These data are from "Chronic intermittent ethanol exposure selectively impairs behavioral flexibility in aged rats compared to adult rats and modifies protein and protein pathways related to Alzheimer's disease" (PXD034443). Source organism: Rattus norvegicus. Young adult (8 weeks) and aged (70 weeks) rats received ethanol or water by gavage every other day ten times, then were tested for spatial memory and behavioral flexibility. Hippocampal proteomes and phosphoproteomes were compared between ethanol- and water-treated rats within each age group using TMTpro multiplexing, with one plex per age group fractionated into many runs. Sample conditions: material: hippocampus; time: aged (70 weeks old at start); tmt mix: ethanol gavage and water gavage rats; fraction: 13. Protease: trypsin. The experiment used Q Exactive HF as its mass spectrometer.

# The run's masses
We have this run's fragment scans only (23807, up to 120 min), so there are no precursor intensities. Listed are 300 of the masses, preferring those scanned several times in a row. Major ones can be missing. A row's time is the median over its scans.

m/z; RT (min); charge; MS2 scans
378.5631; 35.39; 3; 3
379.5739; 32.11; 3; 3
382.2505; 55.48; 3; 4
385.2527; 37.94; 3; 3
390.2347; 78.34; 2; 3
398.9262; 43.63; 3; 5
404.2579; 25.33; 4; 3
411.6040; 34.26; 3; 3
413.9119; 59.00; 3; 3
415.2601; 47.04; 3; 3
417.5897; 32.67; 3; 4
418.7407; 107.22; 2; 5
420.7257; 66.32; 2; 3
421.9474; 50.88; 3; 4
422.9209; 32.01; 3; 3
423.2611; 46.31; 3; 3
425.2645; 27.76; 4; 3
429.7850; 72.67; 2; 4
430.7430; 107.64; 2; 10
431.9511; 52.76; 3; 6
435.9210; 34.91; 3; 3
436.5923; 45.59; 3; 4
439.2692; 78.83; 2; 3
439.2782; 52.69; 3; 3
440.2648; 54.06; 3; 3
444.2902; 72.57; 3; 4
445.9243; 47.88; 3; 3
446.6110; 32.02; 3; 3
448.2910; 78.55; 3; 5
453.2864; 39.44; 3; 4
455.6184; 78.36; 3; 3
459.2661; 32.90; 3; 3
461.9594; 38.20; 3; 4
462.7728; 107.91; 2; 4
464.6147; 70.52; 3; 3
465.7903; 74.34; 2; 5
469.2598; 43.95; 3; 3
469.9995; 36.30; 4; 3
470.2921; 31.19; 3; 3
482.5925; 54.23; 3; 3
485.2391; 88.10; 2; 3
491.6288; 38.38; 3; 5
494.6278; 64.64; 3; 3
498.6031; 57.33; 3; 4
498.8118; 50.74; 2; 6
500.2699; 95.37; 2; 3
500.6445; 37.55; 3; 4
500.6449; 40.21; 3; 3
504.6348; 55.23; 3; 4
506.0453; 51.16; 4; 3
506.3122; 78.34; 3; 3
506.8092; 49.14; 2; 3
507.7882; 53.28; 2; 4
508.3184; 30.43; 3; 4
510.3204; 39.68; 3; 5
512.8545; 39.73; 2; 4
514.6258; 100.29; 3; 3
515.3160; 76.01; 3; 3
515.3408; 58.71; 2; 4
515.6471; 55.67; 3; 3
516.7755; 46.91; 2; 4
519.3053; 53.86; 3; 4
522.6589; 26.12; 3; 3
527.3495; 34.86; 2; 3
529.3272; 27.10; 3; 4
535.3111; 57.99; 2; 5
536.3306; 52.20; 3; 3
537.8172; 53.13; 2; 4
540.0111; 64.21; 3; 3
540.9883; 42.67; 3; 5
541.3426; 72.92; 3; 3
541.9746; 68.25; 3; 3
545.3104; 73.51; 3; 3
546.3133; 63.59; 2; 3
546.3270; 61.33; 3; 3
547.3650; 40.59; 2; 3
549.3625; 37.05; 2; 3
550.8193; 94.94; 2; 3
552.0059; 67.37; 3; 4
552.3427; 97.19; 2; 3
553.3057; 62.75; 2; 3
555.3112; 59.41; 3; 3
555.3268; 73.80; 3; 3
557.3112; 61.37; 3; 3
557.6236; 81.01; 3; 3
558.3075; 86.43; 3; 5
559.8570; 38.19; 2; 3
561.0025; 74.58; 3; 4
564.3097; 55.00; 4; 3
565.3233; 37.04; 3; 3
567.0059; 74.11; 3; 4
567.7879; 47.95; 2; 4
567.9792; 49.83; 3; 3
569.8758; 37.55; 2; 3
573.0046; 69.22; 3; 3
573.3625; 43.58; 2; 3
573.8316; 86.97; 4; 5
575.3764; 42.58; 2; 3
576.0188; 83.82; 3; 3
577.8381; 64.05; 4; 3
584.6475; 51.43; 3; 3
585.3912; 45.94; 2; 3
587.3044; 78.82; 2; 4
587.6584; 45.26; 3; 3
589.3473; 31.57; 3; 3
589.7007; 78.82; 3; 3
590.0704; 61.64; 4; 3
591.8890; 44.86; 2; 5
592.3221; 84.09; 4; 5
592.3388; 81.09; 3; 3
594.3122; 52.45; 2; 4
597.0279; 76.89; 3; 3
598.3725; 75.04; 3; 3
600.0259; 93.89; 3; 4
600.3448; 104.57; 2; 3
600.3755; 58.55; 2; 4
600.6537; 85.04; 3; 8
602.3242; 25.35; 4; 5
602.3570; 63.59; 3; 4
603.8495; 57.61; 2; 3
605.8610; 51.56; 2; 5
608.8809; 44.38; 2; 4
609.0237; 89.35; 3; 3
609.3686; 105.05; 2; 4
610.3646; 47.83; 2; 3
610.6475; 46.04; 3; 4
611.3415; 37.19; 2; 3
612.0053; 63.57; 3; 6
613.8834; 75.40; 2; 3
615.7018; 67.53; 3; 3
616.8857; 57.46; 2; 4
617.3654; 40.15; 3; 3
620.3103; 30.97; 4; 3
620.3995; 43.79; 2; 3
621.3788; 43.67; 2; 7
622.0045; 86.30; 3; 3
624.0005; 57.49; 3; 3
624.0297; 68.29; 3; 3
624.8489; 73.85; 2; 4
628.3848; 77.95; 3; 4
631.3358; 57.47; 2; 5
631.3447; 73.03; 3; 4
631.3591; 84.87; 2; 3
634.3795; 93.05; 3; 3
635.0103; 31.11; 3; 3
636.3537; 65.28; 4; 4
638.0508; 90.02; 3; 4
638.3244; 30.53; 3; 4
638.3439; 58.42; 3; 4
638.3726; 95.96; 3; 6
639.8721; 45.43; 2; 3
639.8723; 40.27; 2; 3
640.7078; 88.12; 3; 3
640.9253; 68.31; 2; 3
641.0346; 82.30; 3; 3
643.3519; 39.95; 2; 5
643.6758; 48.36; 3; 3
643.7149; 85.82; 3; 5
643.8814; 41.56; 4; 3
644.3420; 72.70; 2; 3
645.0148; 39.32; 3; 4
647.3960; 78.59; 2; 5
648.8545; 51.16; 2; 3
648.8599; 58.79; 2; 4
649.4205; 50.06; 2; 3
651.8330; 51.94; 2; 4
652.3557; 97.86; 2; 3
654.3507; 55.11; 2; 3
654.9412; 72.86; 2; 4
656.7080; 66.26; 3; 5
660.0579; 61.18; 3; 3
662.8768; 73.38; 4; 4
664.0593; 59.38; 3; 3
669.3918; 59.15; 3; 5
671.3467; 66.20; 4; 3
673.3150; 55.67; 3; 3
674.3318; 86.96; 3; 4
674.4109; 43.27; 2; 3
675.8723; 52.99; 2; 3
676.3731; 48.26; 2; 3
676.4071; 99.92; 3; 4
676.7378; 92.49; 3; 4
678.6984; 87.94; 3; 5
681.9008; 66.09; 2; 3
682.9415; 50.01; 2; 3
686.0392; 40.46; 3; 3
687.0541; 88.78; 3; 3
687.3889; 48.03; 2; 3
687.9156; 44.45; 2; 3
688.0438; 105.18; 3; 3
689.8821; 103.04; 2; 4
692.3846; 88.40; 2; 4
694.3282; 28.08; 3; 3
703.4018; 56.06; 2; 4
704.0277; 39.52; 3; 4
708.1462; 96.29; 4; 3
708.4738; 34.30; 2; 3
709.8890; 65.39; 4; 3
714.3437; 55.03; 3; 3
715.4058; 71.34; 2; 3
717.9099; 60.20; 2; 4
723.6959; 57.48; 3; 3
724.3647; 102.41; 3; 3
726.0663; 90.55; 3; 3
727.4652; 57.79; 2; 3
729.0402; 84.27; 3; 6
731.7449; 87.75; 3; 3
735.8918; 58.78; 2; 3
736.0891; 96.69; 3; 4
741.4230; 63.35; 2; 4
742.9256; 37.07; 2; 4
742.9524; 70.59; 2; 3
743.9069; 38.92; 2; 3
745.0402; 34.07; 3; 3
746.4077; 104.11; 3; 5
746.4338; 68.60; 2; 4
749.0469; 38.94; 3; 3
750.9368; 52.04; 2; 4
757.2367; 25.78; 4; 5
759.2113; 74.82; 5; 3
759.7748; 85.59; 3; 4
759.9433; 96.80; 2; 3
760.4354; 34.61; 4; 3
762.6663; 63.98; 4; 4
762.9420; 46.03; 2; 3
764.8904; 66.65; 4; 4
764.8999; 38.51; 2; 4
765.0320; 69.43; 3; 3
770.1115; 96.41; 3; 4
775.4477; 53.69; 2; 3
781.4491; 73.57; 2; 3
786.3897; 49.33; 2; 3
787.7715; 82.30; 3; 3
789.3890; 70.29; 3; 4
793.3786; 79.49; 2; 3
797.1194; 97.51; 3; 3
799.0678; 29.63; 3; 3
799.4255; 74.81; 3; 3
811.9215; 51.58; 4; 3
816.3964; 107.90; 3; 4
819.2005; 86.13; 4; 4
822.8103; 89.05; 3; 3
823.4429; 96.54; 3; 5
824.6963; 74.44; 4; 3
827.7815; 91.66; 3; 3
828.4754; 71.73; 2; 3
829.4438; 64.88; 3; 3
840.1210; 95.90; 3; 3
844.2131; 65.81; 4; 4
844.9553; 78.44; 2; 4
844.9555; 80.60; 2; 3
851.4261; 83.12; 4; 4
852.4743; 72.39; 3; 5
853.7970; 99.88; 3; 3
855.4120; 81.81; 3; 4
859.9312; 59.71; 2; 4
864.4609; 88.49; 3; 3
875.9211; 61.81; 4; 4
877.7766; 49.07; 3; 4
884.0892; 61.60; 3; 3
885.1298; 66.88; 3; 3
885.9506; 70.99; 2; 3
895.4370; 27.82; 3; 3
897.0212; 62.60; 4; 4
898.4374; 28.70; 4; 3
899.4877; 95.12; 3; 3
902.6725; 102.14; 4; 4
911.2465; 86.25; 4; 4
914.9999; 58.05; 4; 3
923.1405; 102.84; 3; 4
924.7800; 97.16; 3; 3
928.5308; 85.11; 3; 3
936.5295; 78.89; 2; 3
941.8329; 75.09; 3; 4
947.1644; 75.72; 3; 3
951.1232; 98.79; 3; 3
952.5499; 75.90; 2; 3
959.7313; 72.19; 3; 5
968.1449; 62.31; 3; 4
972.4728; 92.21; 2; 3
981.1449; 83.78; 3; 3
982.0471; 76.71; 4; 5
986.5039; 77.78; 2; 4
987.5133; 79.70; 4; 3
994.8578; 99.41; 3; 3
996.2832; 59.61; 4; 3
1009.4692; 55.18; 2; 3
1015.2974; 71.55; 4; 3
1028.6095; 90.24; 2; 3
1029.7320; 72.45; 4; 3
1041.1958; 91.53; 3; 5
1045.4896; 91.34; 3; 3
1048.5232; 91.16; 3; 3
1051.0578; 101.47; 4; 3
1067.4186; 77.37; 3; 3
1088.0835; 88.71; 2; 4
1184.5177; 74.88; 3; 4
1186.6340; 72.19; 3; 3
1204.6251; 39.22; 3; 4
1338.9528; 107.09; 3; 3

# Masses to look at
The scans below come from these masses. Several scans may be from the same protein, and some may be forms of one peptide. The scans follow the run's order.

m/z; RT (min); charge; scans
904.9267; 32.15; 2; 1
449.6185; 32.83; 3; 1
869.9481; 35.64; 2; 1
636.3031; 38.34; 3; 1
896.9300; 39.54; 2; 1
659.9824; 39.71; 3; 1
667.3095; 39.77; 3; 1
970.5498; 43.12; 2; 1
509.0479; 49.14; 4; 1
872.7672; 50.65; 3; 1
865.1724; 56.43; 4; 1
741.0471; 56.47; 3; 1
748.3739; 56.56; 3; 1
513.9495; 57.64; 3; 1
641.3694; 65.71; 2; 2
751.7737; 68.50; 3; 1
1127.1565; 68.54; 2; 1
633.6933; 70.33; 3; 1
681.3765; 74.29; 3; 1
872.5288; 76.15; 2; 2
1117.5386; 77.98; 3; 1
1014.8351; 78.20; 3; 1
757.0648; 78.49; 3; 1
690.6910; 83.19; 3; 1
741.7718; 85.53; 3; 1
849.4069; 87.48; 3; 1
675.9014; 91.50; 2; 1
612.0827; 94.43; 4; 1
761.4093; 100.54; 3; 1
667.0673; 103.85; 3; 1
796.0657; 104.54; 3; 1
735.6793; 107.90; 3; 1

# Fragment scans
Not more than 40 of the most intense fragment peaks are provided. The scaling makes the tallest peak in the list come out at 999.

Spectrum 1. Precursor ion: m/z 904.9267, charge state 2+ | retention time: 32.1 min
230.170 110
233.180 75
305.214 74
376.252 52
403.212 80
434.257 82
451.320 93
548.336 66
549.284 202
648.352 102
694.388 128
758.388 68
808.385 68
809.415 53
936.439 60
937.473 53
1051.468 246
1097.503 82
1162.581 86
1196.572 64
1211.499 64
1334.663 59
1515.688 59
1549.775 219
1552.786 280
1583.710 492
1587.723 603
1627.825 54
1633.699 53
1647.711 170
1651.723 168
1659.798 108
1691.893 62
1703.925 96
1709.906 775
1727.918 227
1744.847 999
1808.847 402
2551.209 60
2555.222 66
Fragment ions:
451.320 y1+
758.388 y3+
434.257 b1+
549.284 b2+
648.352 b3+
808.385 b4+
936.439 b5+
1051.468 b6+
1211.499 b7+
694.388 y3-CH4SO+
809.415 y4-CH4SO+
937.473 y5-CH4SO+
1097.503 y6-CH4SO+
1196.572 y7-CH4SO+
1808.847 precursor+
305.214 intact tag
Best candidate: [+304.2071]-EDVC[+57.0215]QDC[+57.0215]M[+15.9949]K[+304.2071] - probable, 90%

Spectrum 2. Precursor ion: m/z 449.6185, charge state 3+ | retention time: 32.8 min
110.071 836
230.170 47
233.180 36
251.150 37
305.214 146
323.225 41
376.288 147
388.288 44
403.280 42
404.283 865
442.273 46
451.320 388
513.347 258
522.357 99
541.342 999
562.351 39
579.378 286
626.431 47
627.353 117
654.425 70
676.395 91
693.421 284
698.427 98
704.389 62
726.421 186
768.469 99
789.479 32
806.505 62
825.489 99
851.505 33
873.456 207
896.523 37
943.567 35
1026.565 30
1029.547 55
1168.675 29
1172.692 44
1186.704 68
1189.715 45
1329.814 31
Fragment ions:
451.320 y1+
522.357 y2+
579.378 y3+
693.421 y4+
806.505 y5+
943.567 y6+
404.283 b1+
541.342 b2+
654.425 b3+
768.469 b4+
825.489 b5+
896.523 b6+
562.351 y3-NH3+
676.395 y4-NH3+
789.479 y5-NH3+
376.288 a1+
513.347 a2+
626.431 a3+
251.150 internal HL
110.071 Imm-H
305.214 intact tag
Best candidate: [+304.2071]-VHLNGAK[+304.2071] - confident, 99%

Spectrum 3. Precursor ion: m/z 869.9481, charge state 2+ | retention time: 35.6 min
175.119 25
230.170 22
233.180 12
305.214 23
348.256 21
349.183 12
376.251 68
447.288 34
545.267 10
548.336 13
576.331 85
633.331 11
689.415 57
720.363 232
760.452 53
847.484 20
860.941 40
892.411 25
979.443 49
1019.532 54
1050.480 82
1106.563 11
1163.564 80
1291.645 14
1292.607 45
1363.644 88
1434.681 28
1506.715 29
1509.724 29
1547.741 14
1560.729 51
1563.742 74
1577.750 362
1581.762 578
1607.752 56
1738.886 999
Fragment ions:
175.119 y1+
349.183 y3+
633.331 y6+
720.363 y7+
892.411 y9+
979.443 y10+
1050.480 y11+
1163.564 y12+
1292.607 y13+
1363.644 y14+
376.251 b1+
447.288 b2+
576.331 b3+
689.415 b4+
760.452 b5+
847.484 b6+
1019.532 b8+
1106.563 b9+
1291.645 b11+
545.267 y5-NH3+
1547.741 b14-NH3+
348.256 a1+
548.336 a3+
860.941 precursor-H2O++
1738.886 precursor+
305.214 intact tag
Best candidate: [+304.2071]-AAEIASGDSANVSSR - confident, 99%

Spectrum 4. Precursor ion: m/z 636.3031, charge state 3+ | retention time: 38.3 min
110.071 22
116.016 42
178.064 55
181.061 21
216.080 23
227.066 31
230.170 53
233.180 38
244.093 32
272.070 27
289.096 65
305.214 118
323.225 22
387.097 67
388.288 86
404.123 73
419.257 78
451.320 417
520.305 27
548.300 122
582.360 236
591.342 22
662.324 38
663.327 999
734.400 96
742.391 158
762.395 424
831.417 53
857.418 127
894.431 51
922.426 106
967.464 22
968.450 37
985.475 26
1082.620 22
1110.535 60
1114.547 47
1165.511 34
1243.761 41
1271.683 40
Fragment ions:
451.320 y1+
582.360 y2+
742.391 y3+
857.418 y4+
985.475 y5+
419.257 b1+
548.300 b2+
663.327 b3+
762.395 b4+
922.426 b5+
1165.511 b7+
967.464 y5-H2O+
968.450 y5-NH3+
520.305 a2+
734.400 a4+
894.431 a5+
244.093 internal QD
289.096 internal C[+57.0215]Q
404.123 internal C[+57.0215]QD
305.214 intact tag
Best candidate: [+304.2071]-NEDVC[+57.0215]QDC[+57.0215]MK[+304.2071] - confident, 99%

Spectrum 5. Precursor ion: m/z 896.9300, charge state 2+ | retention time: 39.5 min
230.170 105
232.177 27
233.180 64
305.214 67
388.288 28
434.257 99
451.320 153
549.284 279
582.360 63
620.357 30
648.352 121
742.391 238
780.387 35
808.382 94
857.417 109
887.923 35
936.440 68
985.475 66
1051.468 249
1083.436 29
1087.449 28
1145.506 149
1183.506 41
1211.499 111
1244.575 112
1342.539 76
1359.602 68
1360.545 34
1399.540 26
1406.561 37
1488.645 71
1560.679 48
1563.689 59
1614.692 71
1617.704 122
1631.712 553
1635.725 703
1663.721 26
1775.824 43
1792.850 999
Relative to scan 1, the neutral mass is about 15.99 Da lighter. Recurring here: that scan's b1+, b2+, b3+, b4+, b5+, b6+, b7+ and y1+. Shifted by that mass: that scan's y3+ to 742.391.
Fragment ions:
451.320 y1+
582.360 y2+
742.391 y3+
857.417 y4+
985.475 y5+
1145.506 y6+
1244.575 y7+
1359.602 y8+
434.257 b1+
549.284 b2+
648.352 b3+
808.382 b4+
936.440 b5+
1051.468 b6+
1211.499 b7+
1342.539 b8+
620.357 a3+
780.387 a4+
1183.506 a7+
887.923 precursor-H2O++
1792.850 precursor+
305.214 intact tag
Best candidate: [+304.2071]-EDVC[+57.0215]QDC[+57.0215]MK[+304.2071] - confident, 99%

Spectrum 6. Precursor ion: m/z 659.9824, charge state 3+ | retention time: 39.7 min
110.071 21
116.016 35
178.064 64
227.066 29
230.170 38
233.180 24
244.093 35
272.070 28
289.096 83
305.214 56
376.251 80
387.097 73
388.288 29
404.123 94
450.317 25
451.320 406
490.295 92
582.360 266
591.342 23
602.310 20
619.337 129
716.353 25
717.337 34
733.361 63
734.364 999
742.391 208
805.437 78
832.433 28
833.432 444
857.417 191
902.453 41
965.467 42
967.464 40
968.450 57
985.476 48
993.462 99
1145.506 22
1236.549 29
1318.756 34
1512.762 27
Against scan 4, this peptide measures about 71.04 Da heavier. Shared peaks include that scan's y1+, y2+, y3+, y4+ and y5+. Shifted by that mass: that scan's b1+ to 490.295 (b2+ here), b2+ to 619.337 (b3+ here), b3+ to 734.364 (b4+ here), b4+ to 833.432 (b5+ here), b5+ to 993.462 (b6+ here).
Fragment ions:
451.320 y1+
582.360 y2+
742.391 y3+
857.417 y4+
985.476 y5+
1145.506 y6+
376.251 b1+
490.295 b2+
619.337 b3+
734.364 b4+
833.432 b5+
993.462 b6+
1236.549 b8+
967.464 y5-H2O+
968.450 y5-NH3+
602.310 b3-NH3+
716.353 b4-H2O+
717.337 b4-NH3+
591.342 a3+
805.437 a5+
965.467 a6+
244.093 internal NE
289.096 internal C[+57.0215]Q
404.123 internal C[+57.0215]QD
305.214 intact tag
Best candidate: [+304.2071]-ANEDVC[+57.0215]QDC[+57.0215]MK[+304.2071] - confident, 99%

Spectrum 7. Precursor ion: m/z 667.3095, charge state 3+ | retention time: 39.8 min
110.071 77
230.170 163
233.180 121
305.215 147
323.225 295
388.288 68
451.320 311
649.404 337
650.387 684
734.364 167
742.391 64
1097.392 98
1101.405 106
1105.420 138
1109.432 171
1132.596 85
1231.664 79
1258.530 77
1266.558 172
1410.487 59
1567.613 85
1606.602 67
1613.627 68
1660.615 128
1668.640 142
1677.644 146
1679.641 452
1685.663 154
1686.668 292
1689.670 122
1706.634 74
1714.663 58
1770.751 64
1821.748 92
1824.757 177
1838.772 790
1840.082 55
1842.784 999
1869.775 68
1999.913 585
Fragment ions:
451.320 y1+
742.391 y3+
1266.558 y7+
734.364 b4+
1258.530 b8+
1999.913 precursor+
305.215 intact tag
Best candidate: [+304.2071]-ANEDVC[+57.0215]QDC[+57.0215]MK[+304.2071], carrying a sodium ion in place of a proton (+21.982 Da) at an undetermined site - unlikely, 25%

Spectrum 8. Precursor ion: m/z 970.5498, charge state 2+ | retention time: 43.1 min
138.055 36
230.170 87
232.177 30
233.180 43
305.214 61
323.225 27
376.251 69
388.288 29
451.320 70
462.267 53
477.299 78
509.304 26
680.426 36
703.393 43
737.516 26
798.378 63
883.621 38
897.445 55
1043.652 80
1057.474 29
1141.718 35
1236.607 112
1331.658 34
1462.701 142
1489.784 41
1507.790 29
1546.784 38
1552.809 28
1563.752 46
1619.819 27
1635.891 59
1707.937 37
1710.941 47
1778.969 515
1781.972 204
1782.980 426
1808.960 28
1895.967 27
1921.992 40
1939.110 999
Fragment ions:
451.320 y1+
883.621 y2+
1043.652 y3+
509.304 b2+
798.378 b4+
897.445 b5+
1057.474 b6+
1489.784 b7+
305.214 intact tag
Best candidate: [+304.2071]-GFC[+57.0215]EVC[+57.0215]K[+304.2071]K[+304.2071] - likely, 80%

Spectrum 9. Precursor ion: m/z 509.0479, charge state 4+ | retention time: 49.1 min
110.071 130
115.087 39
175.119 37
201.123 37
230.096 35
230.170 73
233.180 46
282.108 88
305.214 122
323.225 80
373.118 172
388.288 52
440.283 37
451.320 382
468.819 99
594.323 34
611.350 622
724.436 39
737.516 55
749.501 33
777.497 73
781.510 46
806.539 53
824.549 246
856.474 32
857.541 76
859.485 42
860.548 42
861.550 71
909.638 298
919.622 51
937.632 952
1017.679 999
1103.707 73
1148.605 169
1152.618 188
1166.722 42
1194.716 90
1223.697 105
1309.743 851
Fragment ions:
451.320 y1+
611.350 y2+
724.436 y3+
737.516 b1+
824.549 b2+
937.632 b3+
1194.716 b5+
1309.743 b6+
594.323 y2-NH3+
806.539 b2-H2O+
919.622 b3-H2O+
909.638 a3+
1166.722 a5+
201.123 internal SL
373.118 internal PC[+57.0215]D
305.214 intact tag
Best candidate: [+304.2071]-K[+304.2071]SLPC[+57.0215]DIC[+57.0215]K[+304.2071] - confident, 99%

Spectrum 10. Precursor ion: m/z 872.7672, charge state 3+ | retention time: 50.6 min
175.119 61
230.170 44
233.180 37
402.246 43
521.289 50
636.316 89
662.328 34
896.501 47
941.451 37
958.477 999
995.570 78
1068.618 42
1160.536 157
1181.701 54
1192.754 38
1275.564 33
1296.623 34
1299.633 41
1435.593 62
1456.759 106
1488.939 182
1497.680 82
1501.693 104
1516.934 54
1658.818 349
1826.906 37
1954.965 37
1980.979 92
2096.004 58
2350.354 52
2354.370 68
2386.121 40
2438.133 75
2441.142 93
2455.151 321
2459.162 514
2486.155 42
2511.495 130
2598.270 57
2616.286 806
Fragment ions:
175.119 y1+
402.246 y3+
662.328 y5+
958.477 y8+
1160.536 y10+
1275.564 y11+
1435.593 y12+
1980.979 y14+
2096.004 y15+
521.289 b2+
636.316 b3+
1068.618 b4+
1181.701 b5+
1456.759 b7+
1658.818 b9+
1826.906 b11+
1954.965 b12+
941.451 y8-NH3+
2616.286 precursor+
Best candidate: [+304.2071]-TDDK[+304.2071]IC[+57.0215]DSDPAQMENIR - confident, 99%

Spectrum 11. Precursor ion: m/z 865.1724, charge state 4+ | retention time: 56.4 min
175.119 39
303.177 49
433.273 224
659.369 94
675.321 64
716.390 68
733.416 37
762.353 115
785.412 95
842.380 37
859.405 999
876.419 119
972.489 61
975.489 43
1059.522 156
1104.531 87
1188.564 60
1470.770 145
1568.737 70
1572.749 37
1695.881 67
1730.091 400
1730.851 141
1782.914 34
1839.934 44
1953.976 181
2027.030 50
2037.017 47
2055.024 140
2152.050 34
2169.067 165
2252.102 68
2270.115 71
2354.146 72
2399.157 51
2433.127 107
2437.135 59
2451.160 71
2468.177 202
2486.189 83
Fragment ions:
175.119 y1+
303.177 y2+
675.321 y5+
762.353 y6+
859.405 y7+
972.489 y8+
1059.522 y9+
1188.564 y10+
2354.146 y21+
433.273 b1+
659.369 b3+
716.390 b4+
876.419 b5+
975.489 b6+
1104.531 b7+
1470.770 b10+
1695.881 b12+
1782.914 b13+
1839.934 b14+
1953.976 b15+
2055.024 b16+
2169.067 b17+
2270.115 b18+
2399.157 b19+
2486.189 b20+
842.380 y7-NH3+
2037.017 b16-H2O+
2152.050 b17-NH3+
2252.102 b18-H2O+
2468.177 b20-H2O+
2027.030 a16+
Best candidate: [+304.2071]-QPEGC[+57.0215]VEPLRPQSGNTNTESLPSGWEQR - confident, 99%

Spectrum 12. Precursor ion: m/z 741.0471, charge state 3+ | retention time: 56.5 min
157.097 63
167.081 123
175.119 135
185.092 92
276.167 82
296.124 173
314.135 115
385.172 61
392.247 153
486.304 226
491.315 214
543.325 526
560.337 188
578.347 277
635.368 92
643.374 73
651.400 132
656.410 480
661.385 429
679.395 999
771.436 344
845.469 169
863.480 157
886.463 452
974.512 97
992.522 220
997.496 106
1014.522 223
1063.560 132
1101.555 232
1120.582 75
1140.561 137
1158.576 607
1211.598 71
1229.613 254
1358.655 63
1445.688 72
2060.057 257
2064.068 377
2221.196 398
Fragment ions:
175.119 y1+
276.167 y2+
486.304 y4+
543.325 y5+
656.410 y6+
771.436 y7+
886.463 y8+
1014.522 y9+
1101.555 y10+
1158.576 y11+
1229.613 y12+
1358.655 y13+
1445.688 y14+
392.247 b1+
491.315 b2+
578.347 b3+
679.395 b4+
863.480 b6+
992.522 b7+
1063.560 b8+
1120.582 b9+
997.496 y9-NH3+
1140.561 y11-H2O+
1211.598 y12-H2O+
560.337 b3-H2O+
661.385 b4-H2O+
845.469 b6-H2O+
974.512 b7-H2O+
651.400 a4+
157.097 internal PS-CO
167.081 internal PS-H2O
185.092 internal PS
296.124 internal PSE-H2O
314.135 internal PSE
385.172 internal PSEA
Best candidate: [+304.2071]-SVSTPSEAGSQDDLGPLTR - confident, 99%

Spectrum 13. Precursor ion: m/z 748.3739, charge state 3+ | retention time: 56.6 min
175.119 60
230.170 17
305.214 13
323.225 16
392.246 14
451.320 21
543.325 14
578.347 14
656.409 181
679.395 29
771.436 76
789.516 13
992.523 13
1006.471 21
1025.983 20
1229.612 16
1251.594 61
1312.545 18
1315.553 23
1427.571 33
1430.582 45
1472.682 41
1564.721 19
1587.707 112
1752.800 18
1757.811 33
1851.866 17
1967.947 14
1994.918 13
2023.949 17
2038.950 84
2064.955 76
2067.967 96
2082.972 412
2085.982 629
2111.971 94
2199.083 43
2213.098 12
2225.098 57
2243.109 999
Fragment ions: no ion series assigned
Best candidate: not identified

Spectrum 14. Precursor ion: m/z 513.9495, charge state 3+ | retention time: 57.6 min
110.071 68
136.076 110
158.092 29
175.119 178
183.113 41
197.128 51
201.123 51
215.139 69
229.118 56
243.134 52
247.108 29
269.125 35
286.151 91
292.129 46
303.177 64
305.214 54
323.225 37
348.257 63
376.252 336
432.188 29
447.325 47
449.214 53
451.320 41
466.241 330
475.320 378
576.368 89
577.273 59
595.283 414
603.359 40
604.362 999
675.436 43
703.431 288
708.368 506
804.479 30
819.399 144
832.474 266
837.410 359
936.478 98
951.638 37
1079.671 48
Fragment ions:
175.119 y1+
303.177 y2+
466.241 y3+
595.283 y4+
708.368 y5+
837.410 y6+
936.478 y7+
376.252 b1+
475.320 b2+
604.362 b3+
703.431 b4+
832.474 b5+
158.092 y1-NH3+
286.151 y2-NH3+
449.214 y3-NH3+
577.273 y4-H2O+
819.399 y6-H2O+
348.257 a1+
447.325 a2+
576.368 a3+
675.436 a4+
804.479 a5+
201.123 internal VE-CO
215.139 internal EL-CO
229.118 internal VE
243.134 internal EL
292.129 internal YQ
136.076 Imm-Y
305.214 intact tag
Best candidate: [+304.2071]-AVEVELEYQR - confident, 99%

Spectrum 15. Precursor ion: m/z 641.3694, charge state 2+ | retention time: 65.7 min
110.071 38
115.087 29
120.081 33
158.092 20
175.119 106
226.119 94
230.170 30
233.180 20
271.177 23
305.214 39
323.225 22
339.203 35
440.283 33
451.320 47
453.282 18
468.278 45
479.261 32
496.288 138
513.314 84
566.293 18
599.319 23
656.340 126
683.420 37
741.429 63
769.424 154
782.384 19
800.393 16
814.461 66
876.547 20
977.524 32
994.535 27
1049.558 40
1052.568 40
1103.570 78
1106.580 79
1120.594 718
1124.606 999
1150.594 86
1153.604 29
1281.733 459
Fragment ions:
175.119 y1+
513.314 y4+
683.420 y6+
814.461 y7+
468.278 b1+
599.319 b2+
656.340 b3+
769.424 b4+
994.535 b6+
158.092 y1-NH3+
271.177 y2-NH3+
496.288 y4-NH3+
440.283 a1+
741.429 a4+
1281.733 precursor+
339.203 internal IPQ
305.214 intact tag
Best candidate: [+304.2071]-YMGIPQIR - confident, 99%

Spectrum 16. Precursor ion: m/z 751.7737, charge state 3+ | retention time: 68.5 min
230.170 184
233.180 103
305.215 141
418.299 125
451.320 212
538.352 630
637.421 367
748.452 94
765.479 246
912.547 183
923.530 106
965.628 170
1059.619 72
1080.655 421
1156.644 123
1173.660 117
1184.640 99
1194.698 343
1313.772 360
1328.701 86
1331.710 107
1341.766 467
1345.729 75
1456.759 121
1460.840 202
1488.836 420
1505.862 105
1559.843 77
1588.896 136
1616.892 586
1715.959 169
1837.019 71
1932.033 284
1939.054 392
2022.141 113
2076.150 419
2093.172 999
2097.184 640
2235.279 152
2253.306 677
Fragment ions:
451.320 y1+
538.352 y2+
637.421 y3+
765.479 y4+
912.547 y5+
1059.619 y6+
1173.660 y7+
418.299 b1+
965.628 b3+
1080.655 b4+
1194.698 b5+
1341.766 b6+
1488.836 b7+
1616.892 b8+
1715.959 b9+
748.452 y4-NH3+
1313.772 a6+
1460.840 a7+
1588.896 a8+
2253.306 precursor+
305.215 intact tag
Best candidate: [+304.2071]-LK[+304.2071]DDNFFQVSK[+304.2071] - confident, 99%

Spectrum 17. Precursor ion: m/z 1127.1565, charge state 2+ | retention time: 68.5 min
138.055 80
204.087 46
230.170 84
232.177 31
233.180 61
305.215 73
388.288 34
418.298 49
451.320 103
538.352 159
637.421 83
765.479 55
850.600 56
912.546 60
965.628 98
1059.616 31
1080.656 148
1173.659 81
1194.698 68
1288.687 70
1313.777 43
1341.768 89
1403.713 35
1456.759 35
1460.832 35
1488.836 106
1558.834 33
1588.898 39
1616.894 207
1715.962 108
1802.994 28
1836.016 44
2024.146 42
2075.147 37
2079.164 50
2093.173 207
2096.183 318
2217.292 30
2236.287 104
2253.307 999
The same neutral mass as scan 16, at another charge and at about the same time. Recurring here: that scan's b9+, y1+, y2+, y3+, y4+, y5+, y6+ and y7+.
Fragment ions:
451.320 y1+
538.352 y2+
637.421 y3+
765.479 y4+
912.546 y5+
1059.616 y6+
1173.659 y7+
1288.687 y8+
1403.713 y9+
1836.016 y10+
418.298 b1+
850.600 b2+
965.628 b3+
1080.656 b4+
1194.698 b5+
1341.768 b6+
1488.836 b7+
1616.894 b8+
1715.962 b9+
1802.994 b10+
1313.777 a6+
1460.832 a7+
1588.898 a8+
2253.307 precursor+
305.215 intact tag
Best candidate: [+304.2071]-LK[+304.2071]DDNFFQVSK[+304.2071] - confident, 99%

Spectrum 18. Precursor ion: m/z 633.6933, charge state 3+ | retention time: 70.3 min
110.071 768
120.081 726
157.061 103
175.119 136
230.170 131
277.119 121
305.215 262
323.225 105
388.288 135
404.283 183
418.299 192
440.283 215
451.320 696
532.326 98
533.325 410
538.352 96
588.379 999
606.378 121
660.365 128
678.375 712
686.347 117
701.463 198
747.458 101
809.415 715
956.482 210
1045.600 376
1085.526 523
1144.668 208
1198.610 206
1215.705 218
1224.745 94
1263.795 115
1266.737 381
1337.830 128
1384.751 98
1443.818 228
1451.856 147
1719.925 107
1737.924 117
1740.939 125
Fragment ions:
451.320 y1+
588.379 y2+
701.463 y3+
678.375 b4+
809.415 b5+
956.482 b6+
1085.526 b7+
1198.610 b8+
660.365 b4-H2O+
277.119 internal FE
110.071 Imm-H
120.081 Imm-F
305.215 intact tag
Best candidate: [+304.2071]-SASQMFELIHK[+304.2071] - confident, 99%

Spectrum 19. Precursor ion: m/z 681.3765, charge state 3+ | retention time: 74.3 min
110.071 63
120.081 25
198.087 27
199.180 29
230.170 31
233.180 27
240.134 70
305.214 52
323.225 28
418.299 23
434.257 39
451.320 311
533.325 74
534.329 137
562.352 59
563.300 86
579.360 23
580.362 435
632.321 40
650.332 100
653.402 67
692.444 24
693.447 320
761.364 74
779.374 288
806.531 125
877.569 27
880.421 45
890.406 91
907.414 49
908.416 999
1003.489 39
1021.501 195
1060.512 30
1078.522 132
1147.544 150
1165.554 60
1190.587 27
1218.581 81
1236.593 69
Fragment ions:
451.320 y1+
580.362 y2+
693.447 y3+
806.531 y4+
877.569 y5+
434.257 b1+
563.300 b2+
650.332 b3+
779.374 b4+
908.416 b5+
1021.501 b6+
1078.522 b7+
1165.554 b8+
1236.593 b9+
562.352 y2-H2O+
632.321 b3-H2O+
761.364 b4-H2O+
890.406 b5-H2O+
1003.489 b6-H2O+
1060.512 b7-H2O+
1147.544 b8-H2O+
1218.581 b9-H2O+
880.421 a5+
305.214 intact tag
Best candidate: [+304.2071]-EESEELGSALLEK[+304.2071] - confident, 99%

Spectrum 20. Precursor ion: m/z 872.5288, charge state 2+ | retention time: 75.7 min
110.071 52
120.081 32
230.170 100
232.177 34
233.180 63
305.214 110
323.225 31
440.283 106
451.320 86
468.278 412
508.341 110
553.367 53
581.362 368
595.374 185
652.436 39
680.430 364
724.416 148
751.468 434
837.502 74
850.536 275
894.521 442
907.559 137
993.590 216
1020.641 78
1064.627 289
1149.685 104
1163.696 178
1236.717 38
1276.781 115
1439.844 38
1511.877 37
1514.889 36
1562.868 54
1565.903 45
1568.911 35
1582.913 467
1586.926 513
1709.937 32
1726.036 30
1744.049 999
Fragment ions:
451.320 y1+
508.341 y2+
595.374 y3+
724.416 y4+
837.502 y5+
894.521 y6+
993.590 y7+
1064.627 y8+
1163.696 y9+
1276.781 y10+
468.278 b1+
581.362 b2+
680.430 b3+
751.468 b4+
850.536 b5+
907.559 b6+
1020.641 b7+
1149.685 b8+
1236.717 b9+
440.283 a1+
553.367 a2+
652.436 a3+
1744.049 precursor+
305.214 intact tag
Best candidate: [+304.2071]-YIVAVGLESGK[+304.2071] - confident, 99%

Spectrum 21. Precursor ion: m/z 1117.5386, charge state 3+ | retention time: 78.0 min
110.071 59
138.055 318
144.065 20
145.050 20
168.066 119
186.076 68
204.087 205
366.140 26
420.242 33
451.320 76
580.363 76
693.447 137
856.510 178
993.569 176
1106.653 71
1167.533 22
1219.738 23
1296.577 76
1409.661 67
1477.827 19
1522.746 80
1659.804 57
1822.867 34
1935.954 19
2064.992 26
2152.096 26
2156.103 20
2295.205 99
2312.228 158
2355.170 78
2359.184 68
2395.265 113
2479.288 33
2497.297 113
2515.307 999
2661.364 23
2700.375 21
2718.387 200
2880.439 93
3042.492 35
Fragment ions:
451.320 y1+
580.363 y2+
693.447 y3+
856.510 y4+
993.569 y5+
1106.653 y6+
1219.738 y7+
1477.827 y9+
420.242 b1+
138.055 oxonium HexNAc fragment
144.065 oxonium HexNAc fragment
168.066 oxonium HexNAc-2H2O
186.076 oxonium HexNAc-H2O
204.087 oxonium HexNAc
366.140 oxonium HexHexNAc
2312.228 Y0+
2515.307 Y1+
2661.364 Y1+Fuc+
2718.387 Y2+
2880.439 Y3+
3042.492 Y4+
110.071 Imm-H
Best candidate: [+304.2071]-DN[+1038.3751]ATEEEILHYLEK[+304.2071] - probable, 90%

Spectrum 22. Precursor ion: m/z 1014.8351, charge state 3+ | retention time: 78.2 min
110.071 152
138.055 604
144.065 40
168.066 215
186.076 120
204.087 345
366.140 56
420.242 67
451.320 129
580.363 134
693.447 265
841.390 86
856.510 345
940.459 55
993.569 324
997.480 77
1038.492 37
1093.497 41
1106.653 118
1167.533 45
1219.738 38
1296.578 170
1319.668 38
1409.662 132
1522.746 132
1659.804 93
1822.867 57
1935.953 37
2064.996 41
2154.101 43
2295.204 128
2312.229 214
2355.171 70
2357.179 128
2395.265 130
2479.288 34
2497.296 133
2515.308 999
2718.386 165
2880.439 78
Fragment ions:
451.320 y1+
580.363 y2+
693.447 y3+
856.510 y4+
993.569 y5+
1106.653 y6+
1219.738 y7+
420.242 b1+
1093.497 b7+
1319.668 b9+
138.055 oxonium HexNAc fragment
144.065 oxonium HexNAc fragment
168.066 oxonium HexNAc-2H2O
186.076 oxonium HexNAc-H2O
204.087 oxonium HexNAc
366.140 oxonium HexHexNAc
2312.229 Y0+
2515.308 Y1+
2718.386 Y2+
2880.439 Y3+
110.071 Imm-H
Best candidate: [+304.2071]-DN[+730.2644]ATEEEILHYLEK[+304.2071] - probable, 90%

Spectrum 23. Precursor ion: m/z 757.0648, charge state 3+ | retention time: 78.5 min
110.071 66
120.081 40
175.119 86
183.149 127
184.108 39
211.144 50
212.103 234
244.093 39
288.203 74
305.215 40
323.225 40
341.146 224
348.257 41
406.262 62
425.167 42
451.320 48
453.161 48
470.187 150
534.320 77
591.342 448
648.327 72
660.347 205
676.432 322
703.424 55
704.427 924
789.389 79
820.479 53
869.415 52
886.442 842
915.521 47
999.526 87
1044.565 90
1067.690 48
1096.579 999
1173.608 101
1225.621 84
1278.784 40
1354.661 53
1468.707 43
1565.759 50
Fragment ions:
175.119 y1+
288.203 y2+
660.347 y5+
789.389 y6+
886.442 y7+
999.526 y8+
1096.579 y9+
1225.621 y10+
1354.661 y11+
1468.707 y12+
1565.759 y13+
406.262 b1+
534.320 b2+
591.342 b3+
704.427 b4+
915.521 b6+
1044.565 b7+
1173.608 b8+
869.415 y7-NH3+
676.432 a4+
183.149 internal LP-CO
184.108 internal PN-CO
211.144 internal LP
212.103 internal PN
244.093 internal NE
341.146 internal PNE
470.187 internal PNEE
305.215 intact tag
Best candidate: [+304.2071]-TQGLPNEEPLPEGWEIR - confident, 99%

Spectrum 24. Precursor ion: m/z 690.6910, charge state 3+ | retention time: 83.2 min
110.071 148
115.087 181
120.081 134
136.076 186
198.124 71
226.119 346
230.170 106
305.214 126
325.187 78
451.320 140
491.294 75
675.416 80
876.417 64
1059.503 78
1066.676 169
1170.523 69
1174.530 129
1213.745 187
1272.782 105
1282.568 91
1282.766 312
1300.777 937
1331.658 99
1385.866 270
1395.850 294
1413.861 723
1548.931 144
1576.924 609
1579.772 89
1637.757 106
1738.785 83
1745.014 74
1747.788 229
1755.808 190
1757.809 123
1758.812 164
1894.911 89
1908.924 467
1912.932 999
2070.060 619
Fragment ions:
451.320 y1+
876.417 y4+
1282.568 y8+
1579.772 y11+
491.294 b1+
675.416 b3+
1331.658 b9+
2070.060 precursor+
136.076 Imm-Y
305.214 intact tag
Best candidate: [+304.2071]-WALLGYADDQC[+57.0215]K[+304.2071] with a sodium ion in place of a proton (+21.982 Da); the site is not settled - possible, 40%

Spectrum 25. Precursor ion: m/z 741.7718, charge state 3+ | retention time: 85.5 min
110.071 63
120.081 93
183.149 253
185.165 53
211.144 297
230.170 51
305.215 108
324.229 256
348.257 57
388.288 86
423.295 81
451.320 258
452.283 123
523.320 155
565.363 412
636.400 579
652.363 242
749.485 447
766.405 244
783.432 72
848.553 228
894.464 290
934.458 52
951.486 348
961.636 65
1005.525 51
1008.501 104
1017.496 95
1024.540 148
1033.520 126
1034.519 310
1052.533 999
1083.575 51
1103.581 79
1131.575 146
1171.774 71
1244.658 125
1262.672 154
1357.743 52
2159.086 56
Fragment ions:
451.320 y1+
565.363 y2+
636.400 y3+
749.485 y4+
848.553 y5+
961.636 y6+
1171.774 y8+
452.283 b1+
523.320 b2+
652.363 b3+
766.405 b4+
894.464 b5+
951.486 b6+
1052.533 b7+
1262.672 b9+
934.458 b6-NH3+
1034.519 b7-H2O+
1131.575 b8-H2O+
1244.658 b9-H2O+
1357.743 b10-H2O+
1024.540 a7+
183.149 internal PL-CO
211.144 internal PL
324.229 internal PLL
423.295 internal PLLV
120.081 Imm-F
305.215 intact tag
Best candidate: [+304.2071]-FAENQGTPLLVIANK[+304.2071] - confident, 99%

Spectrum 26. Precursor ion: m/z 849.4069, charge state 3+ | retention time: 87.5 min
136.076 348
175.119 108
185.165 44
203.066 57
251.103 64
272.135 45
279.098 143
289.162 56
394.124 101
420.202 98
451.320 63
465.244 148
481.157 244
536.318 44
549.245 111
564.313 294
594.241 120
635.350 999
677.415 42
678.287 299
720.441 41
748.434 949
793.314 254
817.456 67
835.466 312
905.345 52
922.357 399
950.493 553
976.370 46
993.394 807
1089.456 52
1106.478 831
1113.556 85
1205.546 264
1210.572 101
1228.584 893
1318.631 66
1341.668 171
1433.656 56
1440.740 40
Fragment ions:
175.119 y1+
289.162 y2+
420.202 y3+
549.245 y4+
678.287 y5+
793.314 y6+
922.357 y7+
993.394 y8+
1106.478 y9+
1205.546 y10+
1318.631 y11+
1433.656 y12+
465.244 b1+
564.313 b2+
635.350 b3+
748.434 b4+
835.466 b5+
950.493 b6+
1113.556 b7+
1228.584 b8+
1341.668 b9+
1440.740 b10+
272.135 y2-NH3+
976.370 y8-NH3+
1089.456 y9-NH3+
817.456 b5-H2O+
1210.572 b8-H2O+
536.318 a2+
720.441 a4+
203.066 internal SD
251.103 internal DY-CO
279.098 internal DY
394.124 internal DYD
481.157 internal SDYD
136.076 Imm-Y
Best candidate: [+304.2071]-C[+57.0215]VALSDYDLVLAEDEEMNR - confident, 99%

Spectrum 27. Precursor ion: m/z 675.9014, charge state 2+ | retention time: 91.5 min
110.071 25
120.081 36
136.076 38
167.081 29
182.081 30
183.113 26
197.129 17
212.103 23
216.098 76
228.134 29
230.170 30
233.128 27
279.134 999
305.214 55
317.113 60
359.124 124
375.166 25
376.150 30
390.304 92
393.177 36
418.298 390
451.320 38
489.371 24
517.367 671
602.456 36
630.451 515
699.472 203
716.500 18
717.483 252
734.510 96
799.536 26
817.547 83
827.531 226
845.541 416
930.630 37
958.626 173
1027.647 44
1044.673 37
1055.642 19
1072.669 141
Fragment ions:
182.081 y1+
279.134 y2+
393.177 y3+
418.298 b1+
517.367 b2+
630.451 b3+
717.483 b4+
845.541 b5+
958.626 b6+
1072.669 b7+
375.166 y3-H2O+
376.150 y3-NH3+
699.472 b4-H2O+
827.531 b5-H2O+
1055.642 b7-NH3+
390.304 a1+
489.371 a2+
602.456 a3+
817.547 a5+
930.630 a6+
1044.673 a7+
212.103 internal NP
216.098 internal SQ
228.134 internal LN
136.076 Imm-Y
305.214 intact tag
Best candidate: [+304.2071]-IVISQLNPY - confident, 99%

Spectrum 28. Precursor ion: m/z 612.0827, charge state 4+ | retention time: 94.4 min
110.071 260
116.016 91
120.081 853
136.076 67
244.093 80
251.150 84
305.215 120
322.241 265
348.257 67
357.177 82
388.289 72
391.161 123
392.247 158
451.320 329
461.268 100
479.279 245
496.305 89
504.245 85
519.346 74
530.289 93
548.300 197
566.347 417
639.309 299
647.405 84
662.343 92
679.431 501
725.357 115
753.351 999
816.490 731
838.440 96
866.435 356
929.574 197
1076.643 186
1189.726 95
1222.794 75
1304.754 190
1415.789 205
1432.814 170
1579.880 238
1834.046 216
Fragment ions:
451.320 y1+
566.347 y2+
679.431 y3+
816.490 y4+
929.574 y5+
1076.643 y6+
1189.726 y7+
1304.754 y8+
1432.814 y9+
1579.880 y10+
392.247 b1+
479.279 b2+
639.309 b3+
753.351 b4+
866.435 b5+
1415.789 y9-NH3+
461.268 b2-H2O+
725.357 a4+
838.440 a5+
244.093 internal QD
251.150 internal LH
357.177 internal QDI
391.161 internal FQD
504.245 internal LFQD
110.071 Imm-H
120.081 Imm-F
305.215 intact tag
Best candidate: [+304.2071]-SSC[+57.0215]NLFQDIFLHLDK[+304.2071] - confident, 99%

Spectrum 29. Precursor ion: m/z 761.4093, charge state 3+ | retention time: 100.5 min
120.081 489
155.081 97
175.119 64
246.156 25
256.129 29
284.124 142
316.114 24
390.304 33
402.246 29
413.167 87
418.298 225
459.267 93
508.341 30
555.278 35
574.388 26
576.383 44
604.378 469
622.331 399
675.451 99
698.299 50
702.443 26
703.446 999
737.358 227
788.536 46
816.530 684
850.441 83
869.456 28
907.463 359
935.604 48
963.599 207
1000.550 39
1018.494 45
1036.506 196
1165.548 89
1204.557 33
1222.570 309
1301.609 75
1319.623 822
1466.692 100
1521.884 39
Fragment ions:
175.119 y1+
246.156 y2+
402.246 y4+
459.267 y5+
622.331 y6+
737.358 y7+
850.441 y8+
907.463 y9+
1036.506 y10+
1165.548 y11+
1222.570 y12+
1319.623 y13+
1466.692 y14+
418.298 b1+
604.378 b2+
703.446 b3+
816.530 b4+
963.599 b5+
1018.494 y10-H2O+
1204.557 y12-H2O+
1301.609 y13-H2O+
390.304 a1+
576.383 a2+
675.451 a3+
788.536 a4+
935.604 a5+
155.081 internal PG
284.124 internal PGE
316.114 internal GEE
413.167 internal PGEE
120.081 Imm-F
Best candidate: [+304.2071]-LWVIFPGEEGLDYGGVAR - confident, 99%

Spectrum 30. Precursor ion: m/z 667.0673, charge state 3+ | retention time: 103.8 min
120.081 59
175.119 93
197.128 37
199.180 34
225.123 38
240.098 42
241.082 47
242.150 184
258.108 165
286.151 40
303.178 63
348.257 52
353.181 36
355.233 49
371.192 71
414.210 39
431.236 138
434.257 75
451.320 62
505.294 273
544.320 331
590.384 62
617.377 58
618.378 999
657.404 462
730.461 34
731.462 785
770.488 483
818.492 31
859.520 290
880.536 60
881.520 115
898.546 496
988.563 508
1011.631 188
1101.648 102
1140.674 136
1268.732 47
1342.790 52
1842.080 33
Fragment ions:
175.119 y1+
303.178 y2+
431.236 y3+
544.320 y4+
657.404 y5+
770.488 y6+
898.546 y7+
1011.631 y8+
1140.674 y9+
1268.732 y10+
434.257 b1+
505.294 b2+
618.378 b3+
731.462 b4+
859.520 b5+
988.563 b6+
1101.648 b7+
1342.790 b9+
286.151 y2-NH3+
414.210 y3-NH3+
881.520 y7-NH3+
590.384 a3+
240.098 internal QE-H2O
242.150 internal LQ
258.108 internal QE
353.181 internal LQE-H2O
355.233 internal LLQ
371.192 internal LQE
Best candidate: [+304.2071]-EALLQELQLIIQQR - confident, 99%

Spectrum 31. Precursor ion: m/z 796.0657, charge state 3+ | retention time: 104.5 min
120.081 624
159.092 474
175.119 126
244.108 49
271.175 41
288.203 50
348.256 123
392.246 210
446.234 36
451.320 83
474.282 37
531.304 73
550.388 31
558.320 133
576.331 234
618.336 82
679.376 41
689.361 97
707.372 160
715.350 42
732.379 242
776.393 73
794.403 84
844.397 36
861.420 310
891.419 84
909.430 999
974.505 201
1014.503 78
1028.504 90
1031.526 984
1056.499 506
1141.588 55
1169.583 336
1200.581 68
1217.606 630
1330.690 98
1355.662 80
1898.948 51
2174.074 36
Fragment ions:
175.119 y1+
288.203 y2+
474.282 y3+
531.304 y4+
618.336 y5+
732.379 y6+
861.420 y7+
974.505 y8+
1031.526 y9+
1217.606 y10+
1330.690 y11+
392.246 b1+
576.331 b3+
707.372 b4+
794.403 b5+
909.430 b6+
1056.499 b7+
1169.583 b8+
1355.662 b9+
271.175 y2-NH3+
715.350 y6-NH3+
844.397 y7-NH3+
1014.503 y9-NH3+
1200.581 y10-NH3+
558.320 b3-H2O+
689.361 b4-H2O+
776.393 b5-H2O+
891.419 b6-H2O+
679.376 a4+
1028.504 a7+
1141.588 a8+
244.108 internal WG
120.081 Imm-F
159.092 Imm-W
Best candidate: [+304.2071]-SPSMSDFLWGLENSGWLR - confident, 99%

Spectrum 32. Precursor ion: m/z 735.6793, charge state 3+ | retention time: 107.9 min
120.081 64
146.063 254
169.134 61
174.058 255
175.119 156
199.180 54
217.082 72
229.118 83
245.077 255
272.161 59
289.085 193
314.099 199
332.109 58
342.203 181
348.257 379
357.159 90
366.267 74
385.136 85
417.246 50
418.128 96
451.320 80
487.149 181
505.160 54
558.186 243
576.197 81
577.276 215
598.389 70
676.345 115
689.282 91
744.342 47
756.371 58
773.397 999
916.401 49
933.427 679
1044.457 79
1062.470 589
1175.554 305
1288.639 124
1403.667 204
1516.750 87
Fragment ions:
175.119 y1+
417.246 y3+
577.276 y4+
676.345 y5+
773.397 y6+
933.427 y7+
1062.470 y8+
1175.554 y9+
1288.639 y10+
1403.667 y11+
1516.750 y12+
174.058 b1+
289.085 b2+
418.128 b3+
505.160 b4+
576.197 b5+
689.282 b6+
756.371 y6-NH3+
916.401 y7-NH3+
1044.457 y8-H2O+
487.149 b4-H2O+
558.186 b5-H2O+
146.063 a1+
217.082 internal ES
229.118 internal LD
245.077 internal DE
272.161 internal SAL
314.099 internal DES-H2O
332.109 internal DES
342.203 internal LLD
357.159 internal C[+57.0215]PV
Best candidate: [+42.0106]-MDESALLDLLEC[+57.0215]PVC[+57.0215]LER - confident, 99%

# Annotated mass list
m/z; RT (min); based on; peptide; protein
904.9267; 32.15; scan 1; [+304.2071]-EDVC[+57.0215]QDC[+57.0215]M[+15.9949]K[+304.2071]; Psap
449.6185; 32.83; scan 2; [+304.2071]-VHLNGAK[+304.2071]; Mtmr7
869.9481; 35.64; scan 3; [+304.2071]-AAEIASGDSANVSSR; Pik3cb
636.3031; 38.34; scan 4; [+304.2071]-NEDVC[+57.0215]QDC[+57.0215]MK[+304.2071]; Psap
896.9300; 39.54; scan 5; [+304.2071]-EDVC[+57.0215]QDC[+57.0215]MK[+304.2071]; Psap
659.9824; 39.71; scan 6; [+304.2071]-ANEDVC[+57.0215]QDC[+57.0215]MK[+304.2071]; Psap
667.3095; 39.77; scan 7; [+304.2071]-ANEDVC[+57.0215]QDC[+57.0215]MK[+304.2071] + a sodium ion in place of a proton (+21.982 Da) (site open) (only a guess); Psap, if the peptide is right
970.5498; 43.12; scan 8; [+304.2071]-GFC[+57.0215]EVC[+57.0215]K[+304.2071]K[+304.2071] (uncertain); Psap, if the peptide is right
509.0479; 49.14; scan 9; [+304.2071]-K[+304.2071]SLPC[+57.0215]DIC[+57.0215]K[+304.2071]; Psap
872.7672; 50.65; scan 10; [+304.2071]-TDDK[+304.2071]IC[+57.0215]DSDPAQMENIR; Adgrl3
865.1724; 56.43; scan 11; [+304.2071]-QPEGC[+57.0215]VEPLRPQSGNTNTESLPSGWEQR; Wwp1
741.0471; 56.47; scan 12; [+304.2071]-SVSTPSEAGSQDDLGPLTR; Dync1i1
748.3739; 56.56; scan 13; no label; -
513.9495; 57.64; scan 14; [+304.2071]-AVEVELEYQR; Daam2
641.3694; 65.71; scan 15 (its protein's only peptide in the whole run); [+304.2071]-YMGIPQIR; Vps53 (rests on one peptide)
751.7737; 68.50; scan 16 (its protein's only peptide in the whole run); [+304.2071]-LK[+304.2071]DDNFFQVSK[+304.2071]; Rfk (rests on one peptide)
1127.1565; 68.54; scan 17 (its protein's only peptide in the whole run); [+304.2071]-LK[+304.2071]DDNFFQVSK[+304.2071]; Rfk (rests on one peptide)
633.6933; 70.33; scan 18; [+304.2071]-SASQMFELIHK[+304.2071]; Daam2
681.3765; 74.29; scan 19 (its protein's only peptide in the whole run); [+304.2071]-EESEELGSALLEK[+304.2071]; Pja2 (rests on one peptide)
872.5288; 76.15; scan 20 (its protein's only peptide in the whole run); [+304.2071]-YIVAVGLESGK[+304.2071]; Elp2 (rests on one peptide)
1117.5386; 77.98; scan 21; [+304.2071]-DN[+1038.3751]ATEEEILHYLEK[+304.2071]; Psap
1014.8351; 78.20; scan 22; [+304.2071]-DN[+730.2644]ATEEEILHYLEK[+304.2071]; Psap
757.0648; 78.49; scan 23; [+304.2071]-TQGLPNEEPLPEGWEIR; Wwp1
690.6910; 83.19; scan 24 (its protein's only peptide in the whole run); [+304.2071]-WALLGYADDQC[+57.0215]K[+304.2071], carrying a sodium ion in place of a proton (+21.982 Da) at an undetermined site (only a guess); Glod4, if the peptide is right (rests on one peptide)
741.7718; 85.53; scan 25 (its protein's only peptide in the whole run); [+304.2071]-FAENQGTPLLVIANK[+304.2071]; Arl4c (rests on one peptide)
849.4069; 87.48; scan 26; [+304.2071]-C[+57.0215]VALSDYDLVLAEDEEMNR; Gnai1 (or a close relative)
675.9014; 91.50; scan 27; [+304.2071]-IVISQLNPY; Adgrl3 (or a close relative)
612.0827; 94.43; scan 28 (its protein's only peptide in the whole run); [+304.2071]-SSC[+57.0215]NLFQDIFLHLDK[+304.2071]; Minpp1 (rests on one peptide)
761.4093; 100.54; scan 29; [+304.2071]-LWVIFPGEEGLDYGGVAR; a variant or close relative of Wwp1
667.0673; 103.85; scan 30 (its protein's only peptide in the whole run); [+304.2071]-EALLQELQLIIQQR; Wwc3 (rests on one peptide)
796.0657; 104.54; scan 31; [+304.2071]-SPSMSDFLWGLENSGWLR; Mtmr7
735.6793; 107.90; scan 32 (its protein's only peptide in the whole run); [+42.0106]-MDESALLDLLEC[+57.0215]PVC[+57.0215]LER; Sh3rf1 (rests on one peptide)

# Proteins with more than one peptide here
- Scans 1, 4, 5, 6, 9, 21 and 22: 5 peptides of Prosaposin (Psap, P10960). These scans cover residues 59-67, 79-92 and 192-202 of its 554 residues. Scans 7 and 8 may belong here too.
- Scans 2 and 31: 2 peptides of Myotubularin related protein 7 (Mtmr7, A0A8I6GGY0). These scans cover residues 318-335 and 572-578 of its 684 residues.
- Scans 10 and 27: 2 peptides of Adhesion G protein-coupled receptor L3 (Adgrl3, Q9Z173). These scans cover residues 129-145 and 353-361 of its 1550 residues. 1 of the peptides could also come from a close relative.
- Scans 11, 23 and 29: 3 peptides of NEDD4-like E3 ubiquitin-protein ligase WWP1 (Wwp1, F7FIK1) or of its close relatives.
- Scans 14 and 18: 2 peptides of Dishevelled associated activator of morphogenesis 2 (Daam2, A0A0G2K988). These scans cover residues 355-365 and 938-947 of its 1115 residues.